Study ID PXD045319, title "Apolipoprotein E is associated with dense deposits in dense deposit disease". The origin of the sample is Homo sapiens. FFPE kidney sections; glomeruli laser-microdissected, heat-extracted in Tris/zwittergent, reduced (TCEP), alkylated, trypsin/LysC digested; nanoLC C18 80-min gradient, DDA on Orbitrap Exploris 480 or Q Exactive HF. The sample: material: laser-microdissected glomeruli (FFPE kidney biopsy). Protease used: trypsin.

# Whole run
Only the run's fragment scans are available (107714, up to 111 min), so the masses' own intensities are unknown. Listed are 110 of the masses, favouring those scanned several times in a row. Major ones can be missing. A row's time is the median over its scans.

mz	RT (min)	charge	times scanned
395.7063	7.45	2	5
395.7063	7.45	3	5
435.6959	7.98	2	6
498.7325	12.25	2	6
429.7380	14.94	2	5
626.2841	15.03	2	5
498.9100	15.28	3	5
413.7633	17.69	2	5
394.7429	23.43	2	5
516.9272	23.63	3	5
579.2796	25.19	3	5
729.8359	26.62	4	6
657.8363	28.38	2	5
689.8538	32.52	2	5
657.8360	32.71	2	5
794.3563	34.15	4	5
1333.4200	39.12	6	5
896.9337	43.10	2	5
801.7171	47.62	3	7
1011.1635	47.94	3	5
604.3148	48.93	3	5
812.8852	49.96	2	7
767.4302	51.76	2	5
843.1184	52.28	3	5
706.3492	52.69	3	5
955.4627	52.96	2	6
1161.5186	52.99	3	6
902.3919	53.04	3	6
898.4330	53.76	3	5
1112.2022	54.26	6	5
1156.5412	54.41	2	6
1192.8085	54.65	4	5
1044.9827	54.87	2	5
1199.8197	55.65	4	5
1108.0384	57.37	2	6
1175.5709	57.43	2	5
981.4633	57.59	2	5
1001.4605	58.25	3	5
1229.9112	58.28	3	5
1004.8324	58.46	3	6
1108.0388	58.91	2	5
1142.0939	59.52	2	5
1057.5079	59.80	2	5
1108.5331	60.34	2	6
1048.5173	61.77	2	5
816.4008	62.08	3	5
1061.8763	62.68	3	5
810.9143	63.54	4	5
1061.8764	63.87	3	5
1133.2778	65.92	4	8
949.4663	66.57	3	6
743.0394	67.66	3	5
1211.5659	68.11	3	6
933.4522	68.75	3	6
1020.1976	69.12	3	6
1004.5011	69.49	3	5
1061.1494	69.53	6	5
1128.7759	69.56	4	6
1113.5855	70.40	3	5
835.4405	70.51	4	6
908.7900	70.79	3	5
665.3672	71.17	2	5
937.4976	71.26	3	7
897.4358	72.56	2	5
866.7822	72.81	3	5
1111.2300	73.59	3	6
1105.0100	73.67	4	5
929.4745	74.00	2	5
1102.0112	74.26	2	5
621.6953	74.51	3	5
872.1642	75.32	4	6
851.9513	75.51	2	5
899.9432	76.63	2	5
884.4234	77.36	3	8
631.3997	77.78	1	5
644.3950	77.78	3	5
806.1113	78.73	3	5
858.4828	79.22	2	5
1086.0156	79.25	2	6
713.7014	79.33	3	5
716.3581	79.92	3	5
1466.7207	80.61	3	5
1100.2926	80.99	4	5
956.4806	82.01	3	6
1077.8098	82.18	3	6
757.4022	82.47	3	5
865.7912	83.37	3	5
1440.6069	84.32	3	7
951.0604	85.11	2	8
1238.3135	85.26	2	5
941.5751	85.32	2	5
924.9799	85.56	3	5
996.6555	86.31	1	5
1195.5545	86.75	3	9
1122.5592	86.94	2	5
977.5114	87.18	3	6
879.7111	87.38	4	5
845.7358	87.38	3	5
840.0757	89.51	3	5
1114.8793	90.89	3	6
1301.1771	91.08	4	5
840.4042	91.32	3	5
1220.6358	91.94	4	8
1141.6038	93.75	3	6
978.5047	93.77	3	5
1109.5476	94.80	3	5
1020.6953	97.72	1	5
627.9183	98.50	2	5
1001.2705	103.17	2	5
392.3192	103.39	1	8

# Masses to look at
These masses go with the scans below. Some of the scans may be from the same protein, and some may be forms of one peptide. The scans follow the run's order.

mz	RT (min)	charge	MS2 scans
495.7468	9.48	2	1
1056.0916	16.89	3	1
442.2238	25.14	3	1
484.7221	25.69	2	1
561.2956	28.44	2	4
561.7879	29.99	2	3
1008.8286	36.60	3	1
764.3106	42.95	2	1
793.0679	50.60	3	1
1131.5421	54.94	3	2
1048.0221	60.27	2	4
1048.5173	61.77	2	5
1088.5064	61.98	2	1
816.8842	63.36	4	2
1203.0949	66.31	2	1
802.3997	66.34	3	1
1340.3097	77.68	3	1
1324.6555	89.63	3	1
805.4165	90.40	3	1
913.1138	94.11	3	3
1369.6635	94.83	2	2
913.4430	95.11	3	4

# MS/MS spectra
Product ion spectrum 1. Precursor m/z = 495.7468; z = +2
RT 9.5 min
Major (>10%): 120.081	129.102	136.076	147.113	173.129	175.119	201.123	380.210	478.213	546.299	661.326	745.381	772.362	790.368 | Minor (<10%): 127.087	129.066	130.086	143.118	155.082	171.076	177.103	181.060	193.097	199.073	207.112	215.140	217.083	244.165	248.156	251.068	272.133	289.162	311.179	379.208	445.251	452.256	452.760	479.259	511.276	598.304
Interpreted peaks: 175.12: y1 +R; 289.16: y2 +N; 445.25: y3 +K[Formyl]; 546.30: y4 +T; 661.33: y5 +D; 790.37: y6 +E; 201.12: b2 +SL; 272.13: y2-NH3; 772.36: y6-H2O; 173.13: a2; 199.07: DT-H2O internal; 217.08: DT internal
Peptide: SLEDTK[Formyl]NR
Probability: 90%
From: Keratin, type I cytoskeletal 9 (KRT9, P35527) (or a close relative), a common contaminant

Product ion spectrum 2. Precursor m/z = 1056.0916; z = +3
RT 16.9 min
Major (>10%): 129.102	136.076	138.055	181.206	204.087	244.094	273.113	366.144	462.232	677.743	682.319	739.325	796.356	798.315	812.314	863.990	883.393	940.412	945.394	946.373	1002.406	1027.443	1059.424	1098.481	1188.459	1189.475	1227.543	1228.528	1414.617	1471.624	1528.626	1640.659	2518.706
Interpreted peaks: 462.23: y6; 682.32: y8 +GY; 739.33: y9 +G; 796.36: y10 +G; 883.39: y11 +S; 940.41: y12 +G; 1027.44: y13 +S; 1098.48: y14 +A; 1227.54: y15 +E; 946.37: y23²⁺; 798.32: b11; 945.39: b12 +F; 1002.41: b13 +G; 1059.42: b14 +G; 1188.46: b15 +E; 129.10: y1-H2O; 244.09: GGE internal; 136.08: immonium Y
Peptide: GSGGSHGGGSGFGGESGGSYGGGEEASGSGGGYGGGSGK
Probability: 90%
From: Keratin, type I cytoskeletal 9 (KRT9, P35527) (or a close relative), a common contaminant

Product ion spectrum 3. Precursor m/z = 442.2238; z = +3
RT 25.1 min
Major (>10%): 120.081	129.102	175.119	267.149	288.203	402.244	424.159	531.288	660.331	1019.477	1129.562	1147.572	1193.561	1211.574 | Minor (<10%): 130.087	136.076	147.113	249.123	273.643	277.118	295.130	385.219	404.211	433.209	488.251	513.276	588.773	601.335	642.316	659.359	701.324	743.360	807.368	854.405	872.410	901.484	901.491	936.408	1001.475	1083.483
Interpreted peaks: 175.12: y1 +R; 288.20: y2 +L; 402.24: y3 +N; 531.29: y4 +Q[Deamidated]; 660.33: y5 +E; 807.37: y6 +M[Oxidation]; 936.41: y7 +E; 1083.48: y8 +F; 1211.57: y9 +K; 385.22: y3-NH3; 513.28: y4-H2O; 642.32: y5-H2O; 872.41: y7-CH4SO; 1019.48: y8-CH4SO; 1147.57: y9-CH4SO; 1193.56: y9-H2O; 601.34: b5-CH4SO; 120.08: immonium F
Peptide: IKFEM[Oxidation]EQ[Deamidated]NLR
Probability: 99%
From: Keratin, type I cytoskeletal 9 (KRT9, P35527) (or a close relative), a common contaminant

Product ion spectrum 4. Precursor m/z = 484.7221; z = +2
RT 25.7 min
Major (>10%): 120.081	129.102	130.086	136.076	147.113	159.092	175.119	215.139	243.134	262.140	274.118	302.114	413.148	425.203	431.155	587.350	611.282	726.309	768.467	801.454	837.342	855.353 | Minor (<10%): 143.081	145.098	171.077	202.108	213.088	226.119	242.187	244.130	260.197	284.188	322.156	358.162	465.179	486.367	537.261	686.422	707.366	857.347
Interpreted peaks: 147.11: y1 +K; 262.14: y2 +D; 425.20: y3 +Y; 611.28: y4 +W; 726.31: y5 +D; 855.35: y6 +Q[Deamidated]; 243.13: b2 +IQ[Deamidated]; 358.16: b3 +D; 129.10: y1-H2O; 130.09: y1-NH3; 244.13: y2-H2O; 837.34: y6-H2O; 215.14: a2; 274.12: DW-CO internal; 302.11: DW internal; 431.16: Q[Deamidated]DW internal; 465.18: DWY internal; 136.08: immonium Y; 159.09: immonium W
Peptide: IQ[Deamidated]DWYDK
Probability: 99%
From: Keratin, type I cytoskeletal 9 (KRT9, P35527) (or a close relative), a common contaminant

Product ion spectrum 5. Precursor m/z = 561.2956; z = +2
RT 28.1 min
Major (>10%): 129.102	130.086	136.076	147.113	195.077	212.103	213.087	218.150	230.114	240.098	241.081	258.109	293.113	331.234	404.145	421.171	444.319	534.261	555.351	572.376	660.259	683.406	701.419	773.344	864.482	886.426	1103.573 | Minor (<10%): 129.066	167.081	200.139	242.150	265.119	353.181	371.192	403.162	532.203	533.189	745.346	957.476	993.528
Interpreted peaks: 147.11: y1 +K; 218.15: y2 +A; 331.23: y3 +I; 444.32: y4 +L; 572.38: y5 +Q; 701.42: y6 +E; 864.48: y7 +Y; 993.53: y8 +E; 258.11: b2 +QE; 421.17: b3 +Y; 129.10: y1-H2O; 130.09: y1-NH3; 200.14: y2-H2O; 555.35: y5-NH3; 683.41: y6-H2O; 240.10: b2-H2O; 241.08: b2-NH3; 403.16: b3-H2O; 404.15: b3-NH3; 532.20: b4-H2O; 533.19: b4-NH3; 660.26: b5-H2O; 773.34: b6-H2O; 886.43: b7-H2O; 957.48: b8-H2O; 230.11: a2; 242.15: QL internal; 265.12: EY-CO internal; 293.11: EY internal; 353.18: EQL-H2O internal; 371.19: EQL internal; 136.08: immonium Y
Peptide: QEYEQLIAK
Probability: 99%
From: Keratin, type I cytoskeletal 9 (KRT9, P35527) (or a close relative), a common contaminant

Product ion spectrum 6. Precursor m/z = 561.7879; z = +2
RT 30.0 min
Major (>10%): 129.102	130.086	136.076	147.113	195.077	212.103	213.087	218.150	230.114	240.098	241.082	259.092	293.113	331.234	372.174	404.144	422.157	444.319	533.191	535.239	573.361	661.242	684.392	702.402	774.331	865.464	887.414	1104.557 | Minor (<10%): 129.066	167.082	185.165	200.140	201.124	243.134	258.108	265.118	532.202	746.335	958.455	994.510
Compared with scan 5, this peptide measures about 0.98 Da heavier. Recurring here: that scan's b2, y1, y2, y3 and y4. Moved by the same mass: that scan's y5 to 573.36, y6 to 702.40, y7 to 865.46, y8 to 994.51.
Interpreted peaks: 147.11: y1 +K; 218.15: y2 +A; 331.23: y3 +I; 444.32: y4 +L; 573.36: y5 +Q[Deamidated]; 702.40: y6 +E; 865.46: y7 +Y; 994.51: y8 +E; 258.11: b2 +QE; 129.10: y1-H2O; 130.09: y1-NH3; 200.14: y2-H2O; 201.12: y2-NH3; 684.39: y6-H2O; 240.10: b2-H2O; 241.08: b2-NH3; 404.14: b3-NH3; 532.20: b4-H2O; 533.19: b4-NH3; 661.24: b5-H2O; 774.33: b6-H2O; 887.41: b7-H2O; 958.46: b8-H2O; 230.11: a2; 243.13: Q[Deamidated]L internal; 259.09: EQ[Deamidated] internal; 265.12: EY-CO internal; 293.11: EY internal; 372.17: EQ[Deamidated]L internal; 422.16: EYE internal; 535.24: YEQ[Deamidated]L internal; 136.08: immonium Y
Peptide: QEYEQ[Deamidated]LIAK
Probability: 99%
From: Keratin, type I cytoskeletal 9 (KRT9, P35527) (or a close relative), a common contaminant

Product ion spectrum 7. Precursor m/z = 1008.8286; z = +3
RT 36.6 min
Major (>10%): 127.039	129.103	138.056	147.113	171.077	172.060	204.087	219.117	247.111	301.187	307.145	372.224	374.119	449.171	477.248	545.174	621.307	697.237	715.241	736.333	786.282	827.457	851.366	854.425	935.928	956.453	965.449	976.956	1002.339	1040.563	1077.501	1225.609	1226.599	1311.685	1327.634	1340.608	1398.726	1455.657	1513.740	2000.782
Interpreted peaks: 147.11: y1 +K; 301.19: y3 +PG; 372.22: y4 +A; 827.46: y8; 1040.56: y10 +NV; 1311.69: y13 +GDV; 1398.73: y14 +S; 1226.60: b10; 1327.63: b11 +T; 129.10: y1-H2O; 621.31: b5-NH3
Peptide: KN[Deamidated]HKEEMSQLTGQNSGDVNVEINVAPGK
Probability: 40%
Competing matches: KNHKEEMSQ[Deamidated]LTGQNSGDVNVEINVAPGK (prob. 25%); KNHKEEMSQLTGQN[Deamidated]SGDVNVEINVAPGK (prob. 15%)
From: Keratin, type I cytoskeletal 9 (KRT9, P35527) (or a close relative), a common contaminant, if the peptide is right

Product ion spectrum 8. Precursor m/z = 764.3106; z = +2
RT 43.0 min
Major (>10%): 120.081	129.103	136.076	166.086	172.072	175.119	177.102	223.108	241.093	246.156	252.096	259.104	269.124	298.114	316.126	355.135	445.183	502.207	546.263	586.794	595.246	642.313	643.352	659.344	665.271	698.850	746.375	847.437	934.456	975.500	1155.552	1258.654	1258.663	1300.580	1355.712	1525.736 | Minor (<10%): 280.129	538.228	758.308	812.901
Interpreted peaks: 166.09: y1 +F; 223.11: y2 +G; 280.13: y3 +G; 538.23: y7; 595.25: y8 +G; 758.31: y9 +Y; 172.07: b3 +GGG; 316.13: b5 +GS; 298.11: b5-H2O; 445.18: b6-H2O; 502.21: b7-H2O; 665.27: b8-H2O; 259.10: GGGS internal; 120.08: immonium F; 136.08: immonium Y
Peptide: GGGGSFGYSYGGGSGGGF
Probability: 90%
From: Keratin, type I cytoskeletal 9 (KRT9, P35527) (or a close relative), a common contaminant

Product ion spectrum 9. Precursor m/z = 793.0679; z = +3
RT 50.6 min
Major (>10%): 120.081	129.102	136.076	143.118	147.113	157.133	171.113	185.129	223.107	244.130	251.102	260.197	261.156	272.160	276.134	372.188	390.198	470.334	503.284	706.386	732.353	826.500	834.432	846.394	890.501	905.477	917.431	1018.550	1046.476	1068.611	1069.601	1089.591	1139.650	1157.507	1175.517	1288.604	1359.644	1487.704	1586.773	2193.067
Interpreted peaks: 147.11: y1 +K; 261.16: y2 +N; 390.20: y3 +E; 503.28: y4 +L; 732.35: y6 +ND; 846.39: y7 +N; 917.43: y8 +A; 1046.48: y9 +E; 1175.52: y10 +E; 1288.60: y11 +L; 1359.64: y12 +A; 1487.70: y13 +Q; 1586.77: y14 +V; 2193.07: y19; 185.13: b2 +LA; 272.16: b3 +S; 890.50: b8; 1018.55: b9 +Q; 1089.59: b10 +A; 129.10: y1-H2O; 244.13: y2-NH3; 372.19: y3-H2O; 1157.51: y10-H2O; 157.13: a2; 223.11: SY-CO internal; 251.10: SY internal; 136.08: immonium Y
Peptide: LASYLDKVQALEEANNDLENK
Probability: 99%
From: Keratin, type I cytoskeletal 9 (KRT9, P35527) (or a close relative), a common contaminant

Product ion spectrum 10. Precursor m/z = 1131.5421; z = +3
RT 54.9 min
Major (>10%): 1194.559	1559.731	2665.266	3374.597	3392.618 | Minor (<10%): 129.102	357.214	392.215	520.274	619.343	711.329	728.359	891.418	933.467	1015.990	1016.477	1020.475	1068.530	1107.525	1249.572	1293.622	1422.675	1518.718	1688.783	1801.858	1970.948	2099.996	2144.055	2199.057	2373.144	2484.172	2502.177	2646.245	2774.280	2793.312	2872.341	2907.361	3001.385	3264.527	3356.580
Interpreted peaks: 392.22: y4; 520.27: y5 +Q; 619.34: y6 +V; 933.47: y9 +GQE; 1107.53: y11 +SS; 1194.56: y12 +S; 1293.62: y13 +V; 1422.68: y14 +E; 1559.73: y15 +H; 1688.78: y16 +E; 1801.86: y17 +I; 1015.99: y19²⁺ +TQ; 2144.06: y20 +I; 2502.18: y23 +ETQ; 2665.27: y24 +Y; 2793.31: y25 +Q; 2907.36: y26 +N; 1518.72: y27²⁺ +E; 3264.53: y29 +DI; 357.21: b3 +KDI; 728.36: b6 +ENQ; 891.42: b7 +Y; 1020.48: b8 +E; 1249.57: b10 +TQ; 1970.95: b16; 2100.00: b17 +E; 2199.06: b18 +V; 2373.14: b20 +SS; 2774.28: b24; 3001.39: b26 +VQ; 129.10: y1-H2O; 2484.17: y23-H2O; 711.33: b6-NH3; 3392.62: precursor
Peptide: KDIENQYETQITQIEHEVSSSGQEVQSSAK
Probability: 99%
From: Keratin, type I cytoskeletal 9 (KRT9, P35527) (or a close relative), a common contaminant

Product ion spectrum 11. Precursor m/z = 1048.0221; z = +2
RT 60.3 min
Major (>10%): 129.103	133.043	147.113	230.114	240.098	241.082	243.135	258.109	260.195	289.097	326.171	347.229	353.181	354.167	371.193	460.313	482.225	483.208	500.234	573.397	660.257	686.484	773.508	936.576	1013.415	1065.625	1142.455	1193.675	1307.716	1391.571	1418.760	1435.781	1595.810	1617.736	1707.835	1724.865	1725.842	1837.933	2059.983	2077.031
Interpreted peaks: 147.11: y1 +K; 260.20: y2 +I; 347.23: y3 +S; 460.31: y4 +L; 573.40: y5 +L; 686.48: y6 +L; 773.51: y7 +S; 936.58: y8 +Y; 1065.63: y9 +E; 1193.68: y10 +Q; 1307.72: y11 +N; 1435.78: y12 +Q; 1595.81: y13 +C[Carbamidomethyl]; 1724.87: y14 +E; 1837.93: y15 +I; 258.11: b2 +QE; 371.19: b3 +I; 500.23: b4 +E; 129.10: y1-H2O; 1418.76: y12-NH3; 1707.84: y14-NH3; 240.10: b2-H2O; 241.08: b2-NH3; 353.18: b3-H2O; 354.17: b3-NH3; 482.23: b4-H2O; 483.21: b4-NH3; 1617.74: b13-H2O; 230.11: a2; 243.14: EI internal; 289.10: C[Carbamidomethyl]Q internal; 133.04: immonium C(cam)
Peptide: QEIEC[Carbamidomethyl]QNQEYSLLLSIK
Probability: 99%
From: Keratin, type I cytoskeletal 9 (KRT9, P35527) (or a close relative), a common contaminant

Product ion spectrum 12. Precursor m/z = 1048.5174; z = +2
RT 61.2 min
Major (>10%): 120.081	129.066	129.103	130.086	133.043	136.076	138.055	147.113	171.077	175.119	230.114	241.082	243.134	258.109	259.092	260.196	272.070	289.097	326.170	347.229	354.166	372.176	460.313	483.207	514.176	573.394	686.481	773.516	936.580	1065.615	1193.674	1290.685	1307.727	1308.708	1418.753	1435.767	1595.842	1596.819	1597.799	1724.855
Relative to scan 11, the neutral mass is about 0.99 Da heavier. The peaks in common include that scan's y6, y7, y8, y9, y10, y11, y12 and y14. Moved by the same mass: scan 11's b2 to 259.09, b3 to 372.18.
Interpreted peaks: 147.11: y1 +K; 260.20: y2 +I; 347.23: y3 +S; 460.31: y4 +L; 573.39: y5 +L; 686.48: y6 +L; 773.52: y7 +S; 936.58: y8 +Y; 1065.62: y9 +E; 1193.67: y10 +Q; 1307.73: y11 +N; 1435.77: y12 +Q; 1724.86: y14 +EC[Carbamidomethyl]; 259.09: b2 +Q[Deamidated]E; 372.18: b3 +I; 129.10: y1-H2O; 130.09: y1-NH3; 1290.69: y11-NH3; 1418.75: y12-NH3; 241.08: b2-H2O; 354.17: b3-H2O; 483.21: b4-H2O; 230.11: QE-CO internal; 243.13: EI internal; 258.11: QE internal; 289.10: C[Carbamidomethyl]Q internal; 133.04: immonium C(cam); 136.08: immonium Y
Peptide: Q[Deamidated]EIEC[Carbamidomethyl]QNQEYSLLLSIK
Probability: 98%
From: Keratin, type I cytoskeletal 9 (KRT9, P35527) (or a close relative), a common contaminant

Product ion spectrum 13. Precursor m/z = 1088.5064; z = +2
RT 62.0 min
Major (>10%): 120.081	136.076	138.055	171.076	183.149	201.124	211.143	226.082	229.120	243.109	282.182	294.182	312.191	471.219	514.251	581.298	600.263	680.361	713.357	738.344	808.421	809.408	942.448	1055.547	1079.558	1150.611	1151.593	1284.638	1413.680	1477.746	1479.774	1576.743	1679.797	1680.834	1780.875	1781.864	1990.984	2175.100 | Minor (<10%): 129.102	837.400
Interpreted peaks: 471.22: y4; 942.45: y8; 1055.55: y9 +I; 1284.64: y11 +TQ; 1413.68: y12 +E; 229.12: b2 +DI; 600.26: b5 +ENQ; 1576.74: b13; 201.12: a2; 136.08: immonium Y
Peptide: DIENQYETQITQIEHEVS
Probability: 99%
From: Keratin, type I cytoskeletal 9 (KRT9, P35527) (or a close relative), a common contaminant

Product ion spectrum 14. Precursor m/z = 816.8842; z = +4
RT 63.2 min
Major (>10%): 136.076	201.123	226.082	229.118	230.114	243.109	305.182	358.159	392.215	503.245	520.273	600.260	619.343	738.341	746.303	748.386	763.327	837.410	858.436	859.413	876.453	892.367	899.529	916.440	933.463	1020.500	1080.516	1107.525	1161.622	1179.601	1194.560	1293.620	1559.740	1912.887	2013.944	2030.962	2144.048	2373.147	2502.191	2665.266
Relative to scan 10, the neutral mass is about 128.10 Da lighter. Recurring here: scan 10's y9, y11, y12, y13, y15, y20, y23 and y24. Shifted by that mass: scan 10's b3 to 229.12 (b2 here), b6 to 600.26 (b5 here), b7 to 763.33 (b6 here), b8 to 892.37 (b7 here).
Interpreted peaks: 305.18: y3 +SAK; 392.22: y4 +S; 520.27: y5 +Q; 619.34: y6 +V; 748.39: y7 +E; 876.45: y8 +Q; 933.46: y9 +G; 1020.50: y10 +S; 1107.53: y11 +S; 1194.56: y12 +S; 1293.62: y13 +V; 1559.74: y15 +HE; 2030.96: y19; 2144.05: y20 +I; 2373.15: y22 +TQ; 2502.19: y23 +E; 2665.27: y24 +Y; 229.12: b2 +DI; 358.16: b3 +E; 600.26: b5 +NQ; 763.33: b6 +Y; 892.37: b7 +E; 503.25: y5-NH3; 858.44: y8-H2O; 859.41: y8-NH3; 916.44: y9-NH3; 1912.89: y18-NH3; 2013.94: y19-NH3; 746.30: b6-NH3; 201.12: a2; 230.11: TQ internal; 243.11: NQ internal; 136.08: immonium Y
Peptide: DIENQYETQITQIEHEVSSSGQEVQSSAK
Probability: 99%
From: Keratin, type I cytoskeletal 9 (KRT9, P35527) (or a close relative), a common contaminant

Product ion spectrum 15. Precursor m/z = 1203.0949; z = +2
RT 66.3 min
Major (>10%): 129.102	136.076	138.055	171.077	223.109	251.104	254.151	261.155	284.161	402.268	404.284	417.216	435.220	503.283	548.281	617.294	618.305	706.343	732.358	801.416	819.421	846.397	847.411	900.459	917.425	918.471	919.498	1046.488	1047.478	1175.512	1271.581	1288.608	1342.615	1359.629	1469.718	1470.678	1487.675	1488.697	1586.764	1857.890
Relative to scan 9, this peptide measures about 27.99 Da heavier. Recurring here: that scan's y7, y8, y9, y10, y11, y12, y13 and y14.
Interpreted peaks: 261.16: y2 +NK; 503.28: y4 +LE; 618.31: y5 +D; 732.36: y6 +N; 846.40: y7 +N; 917.43: y8 +A; 1046.49: y9 +E; 1175.51: y10 +E; 1288.61: y11 +L; 1359.63: y12 +A; 1487.68: y13 +Q; 1586.76: y14 +V; 1857.89: y16 +DK[Formyl]; 435.22: b4; 819.42: b7 +LDK[Formyl]; 129.10: y1-H2O; 1271.58: y11-NH3; 1342.62: y12-NH3; 1470.68: y13-NH3; 254.15: b3-H2O; 417.22: b4-H2O; 801.42: b7-H2O; 223.11: SY-CO internal; 251.10: SY internal; 136.08: immonium Y
Peptide: LASYLDK[Formyl]VQALEEANNDLENK
Probability: 90%
From: Keratin, type I cytoskeletal 9 (KRT9, P35527) (or a close relative), a common contaminant

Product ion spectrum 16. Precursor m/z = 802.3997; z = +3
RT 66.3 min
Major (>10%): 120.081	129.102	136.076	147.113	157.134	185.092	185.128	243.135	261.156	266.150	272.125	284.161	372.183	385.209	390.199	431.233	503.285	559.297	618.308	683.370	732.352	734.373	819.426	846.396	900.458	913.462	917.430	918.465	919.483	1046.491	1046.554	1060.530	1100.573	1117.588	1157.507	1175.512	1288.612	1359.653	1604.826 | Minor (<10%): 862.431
The same neutral mass as scan 15, in a different charge state and at about the same time. The peaks in common include scan 15's y5, y6, y7, y8, y9, y10, y11 and y12.
Interpreted peaks: 147.11: y1 +K; 261.16: y2 +N; 390.20: y3 +E; 503.29: y4 +L; 618.31: y5 +D; 732.35: y6 +N; 846.40: y7 +N; 917.43: y8 +A; 1046.49: y9 +E; 1175.51: y10 +E; 1288.61: y11 +L; 1359.65: y12 +A; 185.13: b2 +LA; 819.43: b7; 1046.55: b9 +VQ; 1117.59: b10 +A; 559.30: b10²⁺; 129.10: y1-H2O; 372.18: y3-H2O; 243.14: y4-H2O²⁺; 1157.51: y10-H2O; 1100.57: b10-NH3; 157.13: a2; 272.13: DK[Formyl] internal; 385.21: LDK[Formyl] internal; 136.08: immonium Y
Peptide: LASYLDK[Formyl]VQALEEANNDLENK
Probability: 90%
From: Keratin, type I cytoskeletal 9 (KRT9, P35527) (or a close relative), a common contaminant

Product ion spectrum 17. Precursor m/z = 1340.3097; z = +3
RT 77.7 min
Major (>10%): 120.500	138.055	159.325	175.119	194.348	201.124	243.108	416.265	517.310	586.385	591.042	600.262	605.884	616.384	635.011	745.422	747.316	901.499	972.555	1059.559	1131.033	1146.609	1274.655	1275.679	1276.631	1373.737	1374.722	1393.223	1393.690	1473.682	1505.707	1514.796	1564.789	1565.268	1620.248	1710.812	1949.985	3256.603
Interpreted peaks: 175.12: y1 +R; 416.27: y3 +QL; 517.31: y4 +T; 616.38: y5 +V; 745.42: y6 +E; 901.50: y7 +K[Formyl]; 972.56: y8 +A; 1146.61: y10 +SS; 1274.66: y11 +Q; 1373.74: y12 +V; 3256.60: y29; 600.26: b5; 201.12: a2; 243.11: NQ internal
Peptide: DIENQYETQITQIEHEVSSSGQEVQSSAK[Formyl]EVTQLR
Probability: 40%
From: Keratin, type I cytoskeletal 9 (KRT9, P35527) (or a close relative), a common contaminant, if the peptide is right

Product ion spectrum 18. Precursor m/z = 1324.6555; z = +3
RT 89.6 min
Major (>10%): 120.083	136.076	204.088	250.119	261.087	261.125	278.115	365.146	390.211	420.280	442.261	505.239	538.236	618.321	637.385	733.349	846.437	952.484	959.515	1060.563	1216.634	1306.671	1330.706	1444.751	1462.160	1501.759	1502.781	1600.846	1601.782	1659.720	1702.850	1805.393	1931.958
Interpreted peaks: 390.21: y3 +NTR; 505.24: y4 +D; 618.32: y5 +I; 733.35: y6 +D; 846.44: y7 +L; 959.52: y8 +L; 1060.56: y9 +T; 1216.63: y10 +K[Formyl]; 1330.71: y11 +N; 1444.75: y12 +N; 1501.76: y13 +G; 1600.85: y14 +V; 278.12: b2 +NY; 365.15: b3 +S; 261.09: b2-NH3; 250.12: a2; 261.13: PY internal; 136.08: immonium Y
Peptide: NYSPYYNTIDDLKDQIVDLTVGNNK[Formyl]TLLDIDNTR
Probability: 40%
From: Keratin, type I cytoskeletal 9 (KRT9, P35527) (or a close relative), a common contaminant, if the peptide is right

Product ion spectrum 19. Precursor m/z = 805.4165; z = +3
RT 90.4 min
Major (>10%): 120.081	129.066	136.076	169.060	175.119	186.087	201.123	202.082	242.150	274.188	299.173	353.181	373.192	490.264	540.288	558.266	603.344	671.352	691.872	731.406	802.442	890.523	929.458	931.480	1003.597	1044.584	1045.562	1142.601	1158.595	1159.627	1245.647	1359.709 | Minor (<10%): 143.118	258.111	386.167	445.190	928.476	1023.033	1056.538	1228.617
Interpreted peaks: 175.12: y1 +R; 274.19: y2 +V; 490.26: y4 +TD; 603.34: y5 +I; 731.41: y6 +Q; 802.44: y7 +A; 931.48: y8 +E; 1044.58: y9 +L; 1158.60: y10 +N; 1245.65: y11 +S; 186.09: b2 +GQ; 299.17: b3 +L; 558.27: b5 +QM; 671.35: b6 +I; 1228.62: y11-NH3; 169.06: b2-NH3; 201.12: IS internal; 202.08: SN internal; 242.15: QL internal; 258.11: QE internal; 373.19: LQM internal; 386.17: QEQ internal
Peptide: GQLQMIQEQISNLEAQITDVR
Probability: 99%
From: Keratin, type I cytoskeletal 9 (KRT9, P35527) (or a close relative), a common contaminant

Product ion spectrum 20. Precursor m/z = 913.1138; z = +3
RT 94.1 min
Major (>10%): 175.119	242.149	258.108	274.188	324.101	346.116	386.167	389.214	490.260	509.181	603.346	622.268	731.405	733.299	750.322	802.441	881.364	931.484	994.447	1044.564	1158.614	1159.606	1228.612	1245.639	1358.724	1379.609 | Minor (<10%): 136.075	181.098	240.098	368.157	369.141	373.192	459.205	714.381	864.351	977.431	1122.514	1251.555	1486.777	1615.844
Compared with scan 19, this peptide measures about 323.09 Da heavier. Recurring here: scan 19's y4, y5, y6, y7, y8, y9, y10 and y11. Shifted by that mass: that scan's b2 to 509.18 (b4 here), b3 to 622.27 (b5 here), b5 to 881.36 (b7 here), b6 to 994.45 (b8 here).
Interpreted peaks: 175.12: y1 +R; 274.19: y2 +V; 389.21: y3 +D; 490.26: y4 +T; 603.35: y5 +I; 731.41: y6 +Q; 802.44: y7 +A; 931.48: y8 +E; 1044.56: y9 +L; 1158.61: y10 +N; 1245.64: y11 +S; 1358.72: y12 +I; 1486.78: y13 +Q; 1615.84: y14 +E; 324.10: b2 +YC[Carbamidomethyl]; 509.18: b4 +GQ; 622.27: b5 +L; 750.32: b6 +Q; 881.36: b7 +M; 994.45: b8 +I; 1122.51: b9 +Q; 1251.56: b10 +E; 1379.61: b11 +Q; 714.38: y6-NH3; 1228.61: y11-NH3; 733.30: b6-NH3; 977.43: b8-NH3; 240.10: QE-H2O internal; 242.15: QL internal; 258.11: QE internal; 346.12: C[Carbamidomethyl]GQ internal; 368.16: QEQ-H2O internal; 373.19: LQM internal; 386.17: QEQ internal; 459.21: C[Carbamidomethyl]GQL internal; 136.08: immonium Y
Peptide: YC[Carbamidomethyl]GQLQMIQEQISNLEAQITDVR
Probability: 99%
From: Keratin, type I cytoskeletal 9 (KRT9, P35527) (or a close relative), a common contaminant

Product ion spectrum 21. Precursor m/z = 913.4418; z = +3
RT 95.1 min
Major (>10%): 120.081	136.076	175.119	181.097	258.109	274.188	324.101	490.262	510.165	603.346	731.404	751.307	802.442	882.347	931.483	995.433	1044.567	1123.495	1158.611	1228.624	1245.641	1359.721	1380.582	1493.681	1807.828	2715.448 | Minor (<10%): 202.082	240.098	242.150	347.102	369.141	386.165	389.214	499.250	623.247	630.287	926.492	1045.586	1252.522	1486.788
Against scan 20, the neutral mass is about 0.98 Da heavier. The peaks in common include that scan's y5, y6, y7, y8, y9, y10, y11 and y13. Shifted by that mass: that scan's b4 to 510.17, b5 to 623.25, b6 to 751.31, b7 to 882.35, b8 to 995.43.
Interpreted peaks: 175.12: y1 +R; 274.19: y2 +V; 389.21: y3 +D; 490.26: y4 +T; 603.35: y5 +I; 731.40: y6 +Q; 802.44: y7 +A; 931.48: y8 +E; 1044.57: y9 +L; 1158.61: y10 +N; 1245.64: y11 +S; 1486.79: y13 +QI; 324.10: b2 +YC[Carbamidomethyl]; 510.17: b4 +GQ[Deamidated]; 623.25: b5 +L; 751.31: b6 +Q; 882.35: b7 +M; 995.43: b8 +I; 1123.50: b9 +Q; 1252.52: b10 +E; 1380.58: b11 +Q; 1493.68: b12 +I; 1807.83: b15 +SNL; 1228.62: y11-NH3; 202.08: SN internal; 240.10: QE-H2O internal; 242.15: LQ internal; 258.11: QE internal; 347.10: C[Carbamidomethyl]GQ[Deamidated] internal; 386.17: QEQ internal; 499.25: IQEQ internal; 136.08: immonium Y
Peptide: YC[Carbamidomethyl]GQ[Deamidated]LQMIQEQISNLEAQITDVR
Probability: 95%
From: Keratin, type I cytoskeletal 9 (KRT9, P35527) (or a close relative), a common contaminant

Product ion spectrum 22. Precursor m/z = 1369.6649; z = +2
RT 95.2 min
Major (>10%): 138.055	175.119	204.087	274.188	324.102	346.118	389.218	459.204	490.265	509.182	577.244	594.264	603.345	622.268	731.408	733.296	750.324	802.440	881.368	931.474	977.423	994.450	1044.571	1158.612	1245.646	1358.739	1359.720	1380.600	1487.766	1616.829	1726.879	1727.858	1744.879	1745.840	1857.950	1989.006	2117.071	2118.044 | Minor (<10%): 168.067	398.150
The same neutral mass as scan 21, at another charge and at about the same time. A modification may sit on another residue here, which would move the fragments between the two sites. Recurring here: that scan's y4, y5, y6, y7, y8, y9, y10 and y11.
Interpreted peaks: 175.12: y1 +R; 274.19: y2 +V; 389.22: y3 +D; 490.27: y4 +T; 603.35: y5 +I; 731.41: y6 +Q; 802.44: y7 +A; 931.47: y8 +E; 1044.57: y9 +L; 1158.61: y10 +N; 1245.65: y11 +S; 1358.74: y12 +I; 1487.77: y13 +Q[Deamidated]; 1616.83: y14 +E; 1744.88: y15 +Q; 1857.95: y16 +I; 1989.01: y17 +M; 2117.07: y18 +Q; 324.10: b2 +YC[Carbamidomethyl]; 509.18: b4 +GQ; 622.27: b5 +L; 750.32: b6 +Q; 881.37: b7 +M; 994.45: b8 +I; 1380.60: b11 +QEQ[Deamidated]; 1726.88: y15-H2O; 1727.86: y15-NH3; 733.30: b6-NH3; 977.42: b8-NH3; 346.12: C[Carbamidomethyl]GQ internal; 459.20: C[Carbamidomethyl]GQL internal
Peptide: YC[Carbamidomethyl]GQLQMIQEQ[Deamidated]ISNLEAQITDVR
Probability: 99%
From: Keratin, type I cytoskeletal 9 (KRT9, P35527) (or a close relative), a common contaminant

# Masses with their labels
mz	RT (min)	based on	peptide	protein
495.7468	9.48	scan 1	SLEDTK[Formyl]NR	KRT9 (or a close relative), a contaminant
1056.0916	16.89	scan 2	GSGGSHGGGSGFGGESGGSYGGGEEASGSGGGYGGGSGK	KRT9 (or a close relative), a contaminant
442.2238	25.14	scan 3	IKFEM[Oxidation]EQ[Deamidated]NLR	KRT9 (or a close relative), a contaminant
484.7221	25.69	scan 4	IQ[Deamidated]DWYDK	KRT9 (or a close relative), a contaminant
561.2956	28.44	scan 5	QEYEQLIAK	KRT9 (or a close relative), a contaminant
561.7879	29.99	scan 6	QEYEQ[Deamidated]LIAK	KRT9 (or a close relative), a contaminant
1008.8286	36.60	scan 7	KN[Deamidated]HKEEMSQLTGQNSGDVNVEINVAPGK (only a guess)	KRT9 (or a close relative), a contaminant, if the peptide is right
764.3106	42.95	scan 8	GGGGSFGYSYGGGSGGGF	KRT9 (or a close relative), a contaminant
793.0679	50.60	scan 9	LASYLDKVQALEEANNDLENK	KRT9 (or a close relative), a contaminant
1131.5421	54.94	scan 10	KDIENQYETQITQIEHEVSSSGQEVQSSAK	KRT9 (or a close relative), a contaminant
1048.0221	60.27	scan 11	QEIEC[Carbamidomethyl]QNQEYSLLLSIK	KRT9 (or a close relative), a contaminant
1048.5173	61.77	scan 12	Q[Deamidated]EIEC[Carbamidomethyl]QNQEYSLLLSIK	KRT9 (or a close relative), a contaminant
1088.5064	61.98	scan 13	DIENQYETQITQIEHEVS	KRT9 (or a close relative), a contaminant
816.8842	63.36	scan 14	DIENQYETQITQIEHEVSSSGQEVQSSAK	KRT9 (or a close relative), a contaminant
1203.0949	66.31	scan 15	LASYLDK[Formyl]VQALEEANNDLENK	KRT9 (or a close relative), a contaminant
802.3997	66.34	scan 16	LASYLDK[Formyl]VQALEEANNDLENK	KRT9 (or a close relative), a contaminant
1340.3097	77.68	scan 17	DIENQYETQITQIEHEVSSSGQEVQSSAK[Formyl]EVTQLR (only a guess)	KRT9 (or a close relative), a contaminant, if the peptide is right
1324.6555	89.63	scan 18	NYSPYYNTIDDLKDQIVDLTVGNNK[Formyl]TLLDIDNTR (only a guess)	KRT9 (or a close relative), a contaminant, if the peptide is right
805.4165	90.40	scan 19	GQLQMIQEQISNLEAQITDVR	KRT9 (or a close relative), a contaminant
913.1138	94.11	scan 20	YC[Carbamidomethyl]GQLQMIQEQISNLEAQITDVR	KRT9 (or a close relative), a contaminant
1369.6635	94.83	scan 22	YC[Carbamidomethyl]GQLQMIQEQ[Deamidated]ISNLEAQITDVR	KRT9 (or a close relative), a contaminant
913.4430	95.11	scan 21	YC[Carbamidomethyl]GQ[Deamidated]LQMIQEQISNLEAQITDVR	KRT9 (or a close relative), a contaminant

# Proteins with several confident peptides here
- Scans 1, 2, 3, 4, 5, 6, 8, 9, 10, 11, 12, 13, 14, 15, 16, 19, 20, 21 and 22: 13 peptides of Keratin, type I cytoskeletal 9 (KRT9, P35527), a common contaminant. These scans cover residues 64-81, 164-191, 241-250, 328-336, 339-368, 397-444 and 581-619 of its 623 residues. Scans 7, 17 and 18 may belong here too.